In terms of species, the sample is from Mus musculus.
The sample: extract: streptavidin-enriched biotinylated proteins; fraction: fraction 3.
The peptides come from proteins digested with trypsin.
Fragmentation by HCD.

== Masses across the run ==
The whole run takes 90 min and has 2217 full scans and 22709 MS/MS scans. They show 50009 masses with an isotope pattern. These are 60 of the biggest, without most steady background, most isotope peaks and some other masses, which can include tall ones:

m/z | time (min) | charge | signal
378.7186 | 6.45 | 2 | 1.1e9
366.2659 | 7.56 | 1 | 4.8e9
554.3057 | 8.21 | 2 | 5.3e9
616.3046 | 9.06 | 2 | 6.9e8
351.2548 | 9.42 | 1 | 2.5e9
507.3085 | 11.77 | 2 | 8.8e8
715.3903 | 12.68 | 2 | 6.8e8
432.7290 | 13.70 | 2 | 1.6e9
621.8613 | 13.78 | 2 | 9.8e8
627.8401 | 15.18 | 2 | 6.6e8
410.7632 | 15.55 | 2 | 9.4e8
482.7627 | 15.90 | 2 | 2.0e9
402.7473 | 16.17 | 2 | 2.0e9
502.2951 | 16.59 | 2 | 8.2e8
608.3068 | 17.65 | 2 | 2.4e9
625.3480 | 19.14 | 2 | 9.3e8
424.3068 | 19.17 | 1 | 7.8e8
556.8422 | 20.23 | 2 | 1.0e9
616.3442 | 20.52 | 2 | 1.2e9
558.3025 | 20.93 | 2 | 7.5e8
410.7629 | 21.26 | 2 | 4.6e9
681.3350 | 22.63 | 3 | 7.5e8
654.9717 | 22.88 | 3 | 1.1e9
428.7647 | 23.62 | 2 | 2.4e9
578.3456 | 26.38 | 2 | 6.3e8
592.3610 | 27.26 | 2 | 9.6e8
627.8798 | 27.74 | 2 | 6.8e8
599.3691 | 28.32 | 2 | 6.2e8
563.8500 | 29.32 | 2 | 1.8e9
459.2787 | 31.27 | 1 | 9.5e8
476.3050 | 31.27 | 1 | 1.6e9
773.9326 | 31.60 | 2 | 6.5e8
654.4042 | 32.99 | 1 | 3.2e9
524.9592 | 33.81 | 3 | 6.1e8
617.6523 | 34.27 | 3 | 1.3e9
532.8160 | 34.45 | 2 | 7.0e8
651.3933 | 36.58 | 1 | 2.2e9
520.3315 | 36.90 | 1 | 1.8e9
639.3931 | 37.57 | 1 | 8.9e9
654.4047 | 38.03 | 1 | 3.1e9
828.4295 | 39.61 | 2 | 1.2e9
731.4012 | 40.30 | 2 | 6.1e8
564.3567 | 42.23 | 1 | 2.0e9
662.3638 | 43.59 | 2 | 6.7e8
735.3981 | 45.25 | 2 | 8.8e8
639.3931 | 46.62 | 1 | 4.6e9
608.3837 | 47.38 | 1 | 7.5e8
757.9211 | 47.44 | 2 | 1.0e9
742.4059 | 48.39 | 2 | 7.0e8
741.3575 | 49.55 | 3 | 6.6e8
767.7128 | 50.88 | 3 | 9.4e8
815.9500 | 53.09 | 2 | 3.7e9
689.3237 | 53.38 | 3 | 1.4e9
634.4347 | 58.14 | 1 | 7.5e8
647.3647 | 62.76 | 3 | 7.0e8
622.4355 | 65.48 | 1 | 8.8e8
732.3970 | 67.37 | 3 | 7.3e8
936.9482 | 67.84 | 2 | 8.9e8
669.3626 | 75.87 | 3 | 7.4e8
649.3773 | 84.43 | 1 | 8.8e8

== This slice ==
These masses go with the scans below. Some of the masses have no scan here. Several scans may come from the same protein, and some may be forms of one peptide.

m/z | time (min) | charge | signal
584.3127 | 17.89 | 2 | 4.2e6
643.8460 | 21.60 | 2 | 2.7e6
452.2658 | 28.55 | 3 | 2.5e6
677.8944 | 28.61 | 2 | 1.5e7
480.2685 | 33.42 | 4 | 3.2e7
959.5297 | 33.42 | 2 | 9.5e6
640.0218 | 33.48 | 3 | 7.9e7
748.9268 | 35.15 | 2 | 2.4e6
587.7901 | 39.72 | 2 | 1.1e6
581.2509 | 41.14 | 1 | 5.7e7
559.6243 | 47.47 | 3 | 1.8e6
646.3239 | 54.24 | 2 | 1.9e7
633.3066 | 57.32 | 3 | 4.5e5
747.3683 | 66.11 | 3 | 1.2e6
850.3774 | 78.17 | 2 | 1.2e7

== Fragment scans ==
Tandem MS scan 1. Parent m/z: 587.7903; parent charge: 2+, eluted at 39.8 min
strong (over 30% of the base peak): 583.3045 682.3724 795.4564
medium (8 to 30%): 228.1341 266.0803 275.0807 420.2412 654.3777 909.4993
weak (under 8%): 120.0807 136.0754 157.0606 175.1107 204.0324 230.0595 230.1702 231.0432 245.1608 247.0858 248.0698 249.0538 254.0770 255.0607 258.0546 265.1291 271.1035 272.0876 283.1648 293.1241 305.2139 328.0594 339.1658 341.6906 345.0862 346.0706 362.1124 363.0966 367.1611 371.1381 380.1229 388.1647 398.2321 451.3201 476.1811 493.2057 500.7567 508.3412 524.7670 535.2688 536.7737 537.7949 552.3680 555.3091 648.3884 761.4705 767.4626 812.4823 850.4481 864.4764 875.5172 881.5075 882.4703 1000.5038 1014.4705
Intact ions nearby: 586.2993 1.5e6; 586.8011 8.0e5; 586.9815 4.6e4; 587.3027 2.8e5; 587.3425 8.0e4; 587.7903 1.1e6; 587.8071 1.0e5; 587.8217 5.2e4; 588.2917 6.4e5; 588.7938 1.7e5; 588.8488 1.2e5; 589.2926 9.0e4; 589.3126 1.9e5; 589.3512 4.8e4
Peak identities: 266.0803 is y2; 380.1229 is y3; 493.2057 is y4; 420.2412 is b1; 583.3045 is b2; 682.3724 is b3; 795.4564 is b4; 909.4993 is b5; 248.0698 is y2-H2O; 362.1124 is y3-H2O; 363.0966 is y3-NH3; 476.1811 is y4-NH3; 555.3091 is a2; 654.3777 is a3; 767.4626 is a4; 881.5075 is a5; 228.1341 is internal LN; 247.0858 is internal NC(+57.02)-CO; 275.0807 is internal NC(+57.02); 388.1647 is internal LNC(+57.02); 136.0754 is Y immonium; 305.2139 is tag ion
Best candidate: (+304.21)-DYVLNC(+57.02)S
How sure: 98%
Could also be: none
From: Importin subunit alpha-7 (Kpna6, O35345)

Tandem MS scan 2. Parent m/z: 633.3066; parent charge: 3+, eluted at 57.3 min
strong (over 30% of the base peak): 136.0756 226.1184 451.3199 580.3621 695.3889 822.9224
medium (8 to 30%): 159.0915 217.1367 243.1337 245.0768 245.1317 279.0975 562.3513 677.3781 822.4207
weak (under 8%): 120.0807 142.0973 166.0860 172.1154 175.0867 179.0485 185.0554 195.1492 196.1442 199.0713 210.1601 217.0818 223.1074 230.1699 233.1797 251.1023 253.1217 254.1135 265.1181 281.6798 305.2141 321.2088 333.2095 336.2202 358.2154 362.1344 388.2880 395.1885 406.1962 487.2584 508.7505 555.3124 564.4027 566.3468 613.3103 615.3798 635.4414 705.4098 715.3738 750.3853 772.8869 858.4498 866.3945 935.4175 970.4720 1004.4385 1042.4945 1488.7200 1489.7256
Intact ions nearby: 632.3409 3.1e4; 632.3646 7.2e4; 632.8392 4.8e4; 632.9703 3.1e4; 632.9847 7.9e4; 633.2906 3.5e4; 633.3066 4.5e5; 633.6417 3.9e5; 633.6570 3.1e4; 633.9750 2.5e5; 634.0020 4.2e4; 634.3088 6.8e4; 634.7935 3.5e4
Peak identities: 451.3199 is y1; 580.3621 is y2; 695.3889 is y3; 858.4498 is y4; 245.1317 is b2; 358.2154 is b3; 487.2584 is b4; 866.3945 is b7; 562.3513 is y2-H2O; 281.6798 is y2-H2O++; 677.3781 is y3-H2O; 935.4175 is b8-H2O; 217.1367 is a2; 199.0713 is internal TD-H2O; 217.0818 is internal TD; 223.1074 is internal SY-CO; 243.1337 is internal LE; 245.0768 is internal DE; 251.1023 is internal SY; 265.1181 is internal YT; 279.0975 is internal YD; 406.1962 is internal LEY; 136.0756 is Y immonium; 305.2141 is tag ion
Best candidate: MLLEYTDSSYDEK(+304.21)
How sure: 99%
Could also be: none
From: Glutathione S-transferase Mu 1 (Gstm1, P10649)

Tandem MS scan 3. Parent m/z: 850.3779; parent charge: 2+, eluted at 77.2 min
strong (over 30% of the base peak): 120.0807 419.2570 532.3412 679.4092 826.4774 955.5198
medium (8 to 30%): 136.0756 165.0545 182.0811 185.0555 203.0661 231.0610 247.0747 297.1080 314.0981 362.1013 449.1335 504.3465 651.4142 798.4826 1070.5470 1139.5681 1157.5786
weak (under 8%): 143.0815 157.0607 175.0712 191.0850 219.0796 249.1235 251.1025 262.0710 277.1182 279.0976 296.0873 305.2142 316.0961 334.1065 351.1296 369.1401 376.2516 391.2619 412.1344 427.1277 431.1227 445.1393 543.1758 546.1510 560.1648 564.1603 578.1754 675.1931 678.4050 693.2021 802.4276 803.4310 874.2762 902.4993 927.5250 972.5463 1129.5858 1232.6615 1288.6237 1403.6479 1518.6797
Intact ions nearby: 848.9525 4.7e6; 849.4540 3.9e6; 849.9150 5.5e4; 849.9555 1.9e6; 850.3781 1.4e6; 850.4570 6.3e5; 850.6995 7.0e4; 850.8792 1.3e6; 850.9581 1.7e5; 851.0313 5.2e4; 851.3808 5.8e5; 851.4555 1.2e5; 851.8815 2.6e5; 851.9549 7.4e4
Peak identities: 182.0811 is y1; 297.1080 is y2; 412.1344 is y3; 543.1758 is y4; 874.2762 is y7; 419.2570 is b1; 532.3412 is b2; 679.4092 is b3; 826.4774 is b4; 955.5198 is b5; 1070.5470 is b6; 1157.5786 is b7; 1288.6237 is b8; 1403.6479 is b9; 1518.6797 is b10; 279.0976 is y2-H2O; 1139.5681 is b7-H2O; 391.2619 is a1; 504.3465 is a2; 651.4142 is a3; 798.4826 is a4; 927.5250 is a5; 1129.5858 is a7; 175.0712 is internal N(+0.98)S-CO; 185.0555 is internal N(+0.98)S-H2O; 191.0850 is internal SM-CO; 203.0661 is internal N(+0.98)S; 219.0796 is internal SM; 231.0610 is internal DD; 247.0747 is internal MD; 249.1235 is internal FE-CO; 277.1182 is internal FE; 316.0961 is internal N(+0.98)SM-H2O; 334.1065 is internal N(+0.98)SM; 362.1013 is internal MDD; 449.1335 is internal N(+0.98)SMD; 120.0807 is F immonium; 136.0756 is Y immonium; 305.2142 is tag ion
Best candidate: (+304.21)-NIFFEN(+0.98)SMDDY
How sure: 99%
Could also be: none
From: Protein SCAI (Scai, Q8C8N2)

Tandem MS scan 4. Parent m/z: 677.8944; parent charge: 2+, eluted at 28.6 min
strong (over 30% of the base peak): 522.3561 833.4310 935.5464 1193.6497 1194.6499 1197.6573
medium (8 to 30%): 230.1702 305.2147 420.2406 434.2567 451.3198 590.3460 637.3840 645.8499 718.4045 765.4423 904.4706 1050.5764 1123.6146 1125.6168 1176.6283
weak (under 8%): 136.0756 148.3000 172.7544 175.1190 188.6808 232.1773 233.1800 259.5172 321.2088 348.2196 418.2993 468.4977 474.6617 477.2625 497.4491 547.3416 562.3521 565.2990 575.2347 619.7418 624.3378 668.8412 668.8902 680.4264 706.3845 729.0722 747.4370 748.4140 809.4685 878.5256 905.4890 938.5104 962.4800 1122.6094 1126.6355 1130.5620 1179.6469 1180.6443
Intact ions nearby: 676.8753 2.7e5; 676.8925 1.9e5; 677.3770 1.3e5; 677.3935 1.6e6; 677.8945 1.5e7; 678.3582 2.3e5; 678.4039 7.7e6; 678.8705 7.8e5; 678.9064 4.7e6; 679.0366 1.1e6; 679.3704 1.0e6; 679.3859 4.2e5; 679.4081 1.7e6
Peak identities: 451.3198 is y1; 522.3561 is y2; 637.3840 is y3; 765.4423 is y4; 878.5256 is y5; 935.5464 is y6; 420.2406 is b1; 477.2625 is b2; 590.3460 is b3; 718.4045 is b4; 833.4310 is b5; 904.4706 is b6; 747.4370 is y4-H2O; 748.4140 is y4-NH3; 562.3521 is a3; 668.8902 is precursor-H2O++; 305.2147 is tag ion
Best candidate: (+304.21)-DGLQDAK(+304.21)
How sure: 99%
Could also be: none
From: Choline/ethanolamine kinase (Chkb, O55229)

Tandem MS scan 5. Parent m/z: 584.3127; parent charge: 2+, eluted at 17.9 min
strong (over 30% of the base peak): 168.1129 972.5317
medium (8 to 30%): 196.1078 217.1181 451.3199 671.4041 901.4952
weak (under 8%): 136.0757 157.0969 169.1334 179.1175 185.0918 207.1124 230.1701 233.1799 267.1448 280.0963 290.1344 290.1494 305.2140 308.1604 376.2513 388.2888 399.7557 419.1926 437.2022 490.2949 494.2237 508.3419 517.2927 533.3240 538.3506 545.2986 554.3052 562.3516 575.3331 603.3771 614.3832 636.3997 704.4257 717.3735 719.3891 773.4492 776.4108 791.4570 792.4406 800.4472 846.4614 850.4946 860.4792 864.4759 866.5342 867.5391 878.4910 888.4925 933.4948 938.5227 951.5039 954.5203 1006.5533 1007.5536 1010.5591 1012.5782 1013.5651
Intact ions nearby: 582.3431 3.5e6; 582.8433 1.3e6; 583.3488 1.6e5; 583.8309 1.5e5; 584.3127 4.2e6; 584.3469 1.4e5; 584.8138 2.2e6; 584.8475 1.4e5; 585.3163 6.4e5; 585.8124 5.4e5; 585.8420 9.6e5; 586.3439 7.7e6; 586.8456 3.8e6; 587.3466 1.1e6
Peak identities: 290.1344 is y3; 490.2949 is b2; 603.3771 is b3; 704.4257 is b4; 791.4570 is b5; 878.4910 is b6; 773.4492 is b5-H2O; 860.4792 is b6-H2O; 850.4946 is a6; 305.2140 is tag ion
Best candidate: (+304.21)-GQLTSSPSS
How sure: 90%
Could also be: none
From: Choline/ethanolamine kinase (Chkb, O55229)

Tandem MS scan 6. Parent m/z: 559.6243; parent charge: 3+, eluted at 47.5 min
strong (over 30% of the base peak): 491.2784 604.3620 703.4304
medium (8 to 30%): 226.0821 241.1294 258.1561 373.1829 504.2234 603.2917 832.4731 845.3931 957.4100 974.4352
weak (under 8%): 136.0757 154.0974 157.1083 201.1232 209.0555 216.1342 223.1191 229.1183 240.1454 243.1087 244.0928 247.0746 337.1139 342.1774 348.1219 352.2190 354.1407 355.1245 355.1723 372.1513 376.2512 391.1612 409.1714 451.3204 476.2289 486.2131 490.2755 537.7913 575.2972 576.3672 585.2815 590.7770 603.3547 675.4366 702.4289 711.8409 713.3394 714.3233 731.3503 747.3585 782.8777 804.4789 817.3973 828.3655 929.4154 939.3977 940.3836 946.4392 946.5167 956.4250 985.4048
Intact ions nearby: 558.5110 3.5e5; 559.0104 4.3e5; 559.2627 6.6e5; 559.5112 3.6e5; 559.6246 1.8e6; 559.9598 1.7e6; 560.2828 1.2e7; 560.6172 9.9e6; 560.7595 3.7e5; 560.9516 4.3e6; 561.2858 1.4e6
Peak identities: 258.1561 is y2; 373.1829 is y3; 504.2234 is y4; 603.2917 is y5; 731.3503 is y6; 845.3931 is y7; 974.4352 is y8; 376.2512 is b1; 491.2784 is b2; 604.3620 is b3; 703.4304 is b4; 832.4731 is b5; 946.5167 is b6; 157.1083 is y1-H2O; 240.1454 is y2-H2O; 241.1294 is y2-NH3; 355.1723 is y3-H2O; 486.2131 is y4-H2O; 585.2815 is y5-H2O; 713.3394 is y6-H2O; 714.3233 is y6-NH3; 828.3655 is y7-NH3; 956.4250 is y8-H2O; 957.4100 is y8-NH3; 576.3672 is a3; 675.4366 is a4; 804.4789 is a5; 201.1232 is internal DI-CO; 226.0821 is internal EN-H2O; 229.1183 is internal DI; 243.1087 is internal NQ; 244.0928 is internal EN; 247.0746 is internal MD; 342.1774 is internal NQV; 354.1407 is internal ENQ-H2O; 372.1513 is internal ENQ
Best candidate: (+304.21)-ADIVENQVMDT(-18.01)R
How sure: 80%
Could also be: another sequence or form (prob. 20%)
From: Glutathione S-transferase Mu 1 (Gstm1, P10649), if the peptide is right

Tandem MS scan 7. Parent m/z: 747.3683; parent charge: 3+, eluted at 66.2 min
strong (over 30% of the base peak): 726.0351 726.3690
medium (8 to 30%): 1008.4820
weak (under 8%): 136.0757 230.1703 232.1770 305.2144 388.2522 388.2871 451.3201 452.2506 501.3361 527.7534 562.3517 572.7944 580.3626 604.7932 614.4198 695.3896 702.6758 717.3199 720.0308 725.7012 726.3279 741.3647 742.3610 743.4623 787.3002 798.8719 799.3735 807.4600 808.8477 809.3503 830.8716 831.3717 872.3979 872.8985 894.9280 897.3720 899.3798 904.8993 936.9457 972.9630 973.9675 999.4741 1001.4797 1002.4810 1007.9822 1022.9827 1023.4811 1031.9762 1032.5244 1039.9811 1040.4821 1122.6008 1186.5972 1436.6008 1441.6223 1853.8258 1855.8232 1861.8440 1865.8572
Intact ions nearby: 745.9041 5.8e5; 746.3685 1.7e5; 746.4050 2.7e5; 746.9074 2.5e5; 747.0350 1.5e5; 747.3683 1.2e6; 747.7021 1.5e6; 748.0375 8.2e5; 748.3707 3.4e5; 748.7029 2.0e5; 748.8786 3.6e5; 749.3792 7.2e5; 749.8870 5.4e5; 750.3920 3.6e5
Peak identities: 451.3201 is y1; 580.3626 is y2; 695.3896 is y3; 1032.5244 is y6; 717.3199 is y9++; 894.9280 is y12++; 452.2506 is b1; 807.4600 is b4; 562.3517 is y2-H2O; 501.3361 is b2-CH4SO; 614.4198 is b3-CH4SO; 743.4623 is b4-CH4SO; 726.0351 is precursor-CH4SO+++; 741.3647 is precursor-H2O+++; 136.0757 is Y immonium; 305.2144 is tag ion; 726.3690 is precursor-CH4SO+++ isotope
Best candidate: (+304.21)-M(+15.99)LLEYTDSSYDEK(+304.21) with a sodium ion in place of a proton (+21.982 Da) (unlocalised)
How sure: 40%
Could also be: another sequence or form (prob. 60%)
From: Glutathione S-transferase Mu 1 (Gstm1, P10649), if the peptide is right

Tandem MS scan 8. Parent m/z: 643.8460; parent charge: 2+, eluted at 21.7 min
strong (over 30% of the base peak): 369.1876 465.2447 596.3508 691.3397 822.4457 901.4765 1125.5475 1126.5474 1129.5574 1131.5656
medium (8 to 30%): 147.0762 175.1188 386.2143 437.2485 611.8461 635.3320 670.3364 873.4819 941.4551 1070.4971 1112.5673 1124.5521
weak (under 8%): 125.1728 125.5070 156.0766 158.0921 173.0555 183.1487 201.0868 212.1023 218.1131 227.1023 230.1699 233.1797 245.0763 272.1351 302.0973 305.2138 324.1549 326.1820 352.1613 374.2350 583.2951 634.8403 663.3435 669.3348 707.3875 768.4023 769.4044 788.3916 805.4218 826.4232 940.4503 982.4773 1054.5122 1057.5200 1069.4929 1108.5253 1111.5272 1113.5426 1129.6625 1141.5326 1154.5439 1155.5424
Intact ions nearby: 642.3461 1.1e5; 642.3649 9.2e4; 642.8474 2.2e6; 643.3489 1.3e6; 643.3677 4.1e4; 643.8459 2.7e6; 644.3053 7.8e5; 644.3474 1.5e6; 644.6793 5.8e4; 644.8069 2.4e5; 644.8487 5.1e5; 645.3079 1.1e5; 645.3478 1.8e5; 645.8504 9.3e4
Peak identities: 175.1188 is y1; 386.2143 is y3; 596.3508 is y5; 822.4457 is y7; 465.2447 is b1; 691.3397 is b3; 788.3916 is b4; 901.4765 is b5; 1112.5673 is b7; 158.0921 is y1-NH3; 272.1351 is y2-NH3; 369.1876 is y3-NH3; 707.3875 is y6-H2O; 805.4218 is y7-NH3; 437.2485 is a1; 663.3435 is a3; 873.4819 is a5; 634.8403 is precursor-H2O++; 635.3320 is precursor-NH3++; 212.1023 is internal PN; 227.1023 is internal PE; 324.1549 is internal PEP; 305.2138 is tag ion
Best candidate: (+304.21)-C(+57.02)PEPIPNR
How sure: 95%
Could also be: none
From: Choline/ethanolamine kinase (Chkb, O55229)

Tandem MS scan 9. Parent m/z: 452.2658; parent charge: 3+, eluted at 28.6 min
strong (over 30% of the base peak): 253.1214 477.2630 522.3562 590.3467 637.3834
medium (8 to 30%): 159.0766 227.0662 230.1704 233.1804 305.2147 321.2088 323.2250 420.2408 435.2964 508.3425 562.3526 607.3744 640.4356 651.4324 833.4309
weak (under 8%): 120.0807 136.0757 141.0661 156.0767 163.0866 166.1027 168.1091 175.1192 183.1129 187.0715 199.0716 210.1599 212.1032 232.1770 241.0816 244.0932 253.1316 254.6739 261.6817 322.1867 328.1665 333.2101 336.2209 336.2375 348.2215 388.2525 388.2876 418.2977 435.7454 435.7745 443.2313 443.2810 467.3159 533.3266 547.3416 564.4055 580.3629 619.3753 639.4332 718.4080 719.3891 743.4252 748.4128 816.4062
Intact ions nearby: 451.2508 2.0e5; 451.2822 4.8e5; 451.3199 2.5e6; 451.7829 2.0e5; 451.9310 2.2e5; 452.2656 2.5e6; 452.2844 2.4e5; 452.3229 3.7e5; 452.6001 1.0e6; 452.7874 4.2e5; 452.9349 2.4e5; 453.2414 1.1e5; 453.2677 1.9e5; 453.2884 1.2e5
Same neutral mass as scan 4, at another charge and at about the same time. The peaks in common include that scan's b1, b2, b3, b4, b5, y2 and y3.
Peak identities: 522.3562 is y2; 261.6817 is y2++; 637.3834 is y3; 420.2408 is b1; 477.2630 is b2; 590.3467 is b3; 718.4080 is b4; 833.4309 is b5; 619.3753 is y3-H2O; 748.4128 is y4-NH3; 816.4062 is b5-NH3; 562.3526 is a3; 159.0766 is internal DA-CO; 187.0715 is internal DA; 244.0932 is internal QD; 305.2147 is tag ion
Best candidate: (+304.21)-DGLQDAK(+304.21)
How sure: 85%
Could also be: another sequence or form (prob. 15%)
From: Choline/ethanolamine kinase (Chkb, O55229)

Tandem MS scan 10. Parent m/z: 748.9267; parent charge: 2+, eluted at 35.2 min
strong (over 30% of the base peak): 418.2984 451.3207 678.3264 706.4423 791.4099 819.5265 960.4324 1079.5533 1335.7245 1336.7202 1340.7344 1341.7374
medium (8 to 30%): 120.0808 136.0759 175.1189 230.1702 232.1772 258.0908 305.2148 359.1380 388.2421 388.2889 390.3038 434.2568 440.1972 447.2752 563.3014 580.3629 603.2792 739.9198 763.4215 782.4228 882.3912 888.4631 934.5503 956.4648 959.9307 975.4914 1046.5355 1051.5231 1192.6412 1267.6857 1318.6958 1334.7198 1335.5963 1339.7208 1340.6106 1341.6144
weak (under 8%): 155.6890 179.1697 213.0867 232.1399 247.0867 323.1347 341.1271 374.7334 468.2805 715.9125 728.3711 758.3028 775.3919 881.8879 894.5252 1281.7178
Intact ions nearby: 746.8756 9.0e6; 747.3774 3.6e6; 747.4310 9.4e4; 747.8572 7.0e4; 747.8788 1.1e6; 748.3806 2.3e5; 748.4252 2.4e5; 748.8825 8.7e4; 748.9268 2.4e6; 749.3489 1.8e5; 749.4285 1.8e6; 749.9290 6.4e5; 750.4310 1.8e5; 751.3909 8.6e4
Peak identities: 451.3207 is y1; 706.4423 is y4; 819.5265 is y5; 934.5503 is y6; 434.2568 is b1; 563.3014 is b2; 678.3264 is b3; 791.4099 is b4; 888.4631 is b5; 975.4914 is b6; 1046.5355 is b7; 739.9198 is precursor-H2O++; 305.2148 is tag ion
Best candidate: (+304.21)-EEDLPSAK(+304.21)
How sure: 99%
Could also be: none
From: Endoplasmic reticulum lectin 1 (Erlec1, Q8VEH8)

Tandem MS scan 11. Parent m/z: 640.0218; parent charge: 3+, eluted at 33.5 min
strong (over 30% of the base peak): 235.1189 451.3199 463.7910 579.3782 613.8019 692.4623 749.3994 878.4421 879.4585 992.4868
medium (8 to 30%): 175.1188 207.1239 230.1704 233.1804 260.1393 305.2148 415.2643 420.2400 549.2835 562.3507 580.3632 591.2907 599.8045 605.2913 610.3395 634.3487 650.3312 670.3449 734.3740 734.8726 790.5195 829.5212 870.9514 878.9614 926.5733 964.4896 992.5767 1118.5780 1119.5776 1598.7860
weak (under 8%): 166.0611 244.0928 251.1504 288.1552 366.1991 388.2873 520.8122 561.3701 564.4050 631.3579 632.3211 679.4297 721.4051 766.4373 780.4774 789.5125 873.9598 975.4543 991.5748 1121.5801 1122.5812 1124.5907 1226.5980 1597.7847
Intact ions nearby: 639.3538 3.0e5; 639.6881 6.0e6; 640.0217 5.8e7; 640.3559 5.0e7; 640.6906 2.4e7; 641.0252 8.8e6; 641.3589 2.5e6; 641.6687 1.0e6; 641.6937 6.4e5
Peak identities: 451.3199 is y1; 579.3782 is y2; 692.4623 is y3; 829.5212 is y4; 415.2643 is y4++; 926.5733 is y5; 463.7910 is y5++; 520.8122 is y6++; 420.2400 is b1; 549.2835 is b2; 650.3312 is b3; 749.3994 is b4; 878.4421 is b5; 992.4868 is b6; 1226.5980 is b8; 613.8019 is b8++; 670.3449 is b9++; 734.3740 is b10++; 561.3701 is y2-H2O; 562.3507 is y2-NH3; 632.3211 is b3-H2O; 975.4543 is b6-NH3; 605.2913 is b8-NH3++; 721.4051 is a4; 964.4896 is a6; 634.3487 is precursor-NH3+++; 207.1239 is internal PH-CO; 235.1189 is internal PH; 244.0928 is internal EN; 251.1504 is internal HL; 305.2148 is tag ion; 734.8726 is b10++ isotope
Best candidate: (+304.21)-DETVENPHLQK(+304.21)
How sure: 99%
Could also be: none
From: Protein SCAI (Scai, Q8C8N2)

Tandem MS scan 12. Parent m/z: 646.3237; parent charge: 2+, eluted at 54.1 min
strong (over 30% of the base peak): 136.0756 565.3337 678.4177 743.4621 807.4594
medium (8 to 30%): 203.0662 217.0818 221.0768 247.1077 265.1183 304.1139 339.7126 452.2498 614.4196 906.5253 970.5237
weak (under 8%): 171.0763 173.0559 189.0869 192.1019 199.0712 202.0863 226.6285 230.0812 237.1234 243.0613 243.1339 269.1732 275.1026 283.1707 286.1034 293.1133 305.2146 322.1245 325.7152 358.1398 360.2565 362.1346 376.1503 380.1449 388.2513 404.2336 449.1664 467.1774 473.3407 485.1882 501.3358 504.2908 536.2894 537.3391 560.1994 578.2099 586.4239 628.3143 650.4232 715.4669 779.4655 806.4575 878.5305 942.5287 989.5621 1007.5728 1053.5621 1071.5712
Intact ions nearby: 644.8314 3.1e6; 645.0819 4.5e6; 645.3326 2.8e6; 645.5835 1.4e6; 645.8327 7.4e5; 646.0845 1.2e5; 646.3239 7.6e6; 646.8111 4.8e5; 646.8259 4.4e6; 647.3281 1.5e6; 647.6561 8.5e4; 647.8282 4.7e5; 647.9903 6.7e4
Peak identities: 221.0768 is y2; 322.1245 is y3; 485.1882 is y4; 452.2498 is b1; 565.3337 is b2; 678.4177 is b3; 807.4594 is b4; 970.5237 is b5; 1071.5712 is b6; 203.0662 is y2-H2O; 304.1139 is y3-H2O; 467.1774 is y4-H2O; 501.3358 is b2-CH4SO; 614.4196 is b3-CH4SO; 743.4621 is b4-CH4SO; 906.5253 is b5-CH4SO; 1007.5728 is b6-CH4SO; 1053.5621 is b6-H2O; 537.3391 is a2; 650.4232 is a3; 779.4655 is a4; 942.5287 is a5; 189.0869 is internal TD-CO; 199.0712 is internal TD-H2O; 217.0818 is internal TD; 237.1234 is internal YT-CO; 243.1339 is internal LE; 247.1077 is internal YT-H2O; 265.1183 is internal YT; 275.1026 is internal EY-H2O; 293.1133 is internal EY; 362.1346 is internal YTD-H2O; 380.1449 is internal YTD; 136.0756 is Y immonium; 305.2146 is tag ion
Best candidate: (+304.21)-M(+15.99)LLEYTDS
How sure: 99%
Could also be: none
From: Glutathione S-transferase Mu 1 (Gstm1, P10649)

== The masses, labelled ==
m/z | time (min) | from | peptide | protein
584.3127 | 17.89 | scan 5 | (+304.21)-GQLTSSPSS | Chkb
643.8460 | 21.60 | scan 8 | (+304.21)-C(+57.02)PEPIPNR | Chkb
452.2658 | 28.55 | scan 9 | (+304.21)-DGLQDAK(+304.21) | Chkb
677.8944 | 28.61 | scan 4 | (+304.21)-DGLQDAK(+304.21) | Chkb
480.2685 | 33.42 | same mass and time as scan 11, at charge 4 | (+304.21)-DETVENPHLQK(+304.21) | Scai
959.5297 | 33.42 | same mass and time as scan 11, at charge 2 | (+304.21)-DETVENPHLQK(+304.21) | Scai
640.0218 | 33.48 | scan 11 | (+304.21)-DETVENPHLQK(+304.21) | Scai
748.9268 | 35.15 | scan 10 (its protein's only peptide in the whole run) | (+304.21)-EEDLPSAK(+304.21) | Erlec1 (rests on one peptide)
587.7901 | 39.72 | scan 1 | (+304.21)-DYVLNC(+57.02)S | Kpna6
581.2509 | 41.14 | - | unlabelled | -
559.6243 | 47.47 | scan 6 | (+304.21)-ADIVENQVMDT(-18.01)R (uncertain) | Gstm1, if the peptide is right
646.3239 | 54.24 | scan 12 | (+304.21)-M(+15.99)LLEYTDS | Gstm1
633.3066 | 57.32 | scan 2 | MLLEYTDSSYDEK(+304.21) | Gstm1
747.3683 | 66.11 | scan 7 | (+304.21)-M(+15.99)LLEYTDSSYDEK(+304.21) plus a sodium ion in place of a proton (+21.982 Da), site not determined (only a guess) | Gstm1, if the peptide is right
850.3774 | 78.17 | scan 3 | (+304.21)-NIFFEN(+0.98)SMDDY | Scai

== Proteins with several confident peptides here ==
- Scans 2 and 12: 2 peptides of Glutathione S-transferase Mu 1 (Gstm1, P10649). These scans cover residues 19-31 of its 218 residues. Scans 6 and 7 may belong here too.
- Scans 3 and 11: 2 peptides of Protein SCAI (Scai, Q8C8N2). These scans cover residues 573-583 and 596-606 of its 606 residues.
- Scans 4, 5, 8 and 9: 3 peptides of Choline/ethanolamine kinase (Chkb, O55229). These scans cover residues 21-35 and 386-394 of its 394 residues.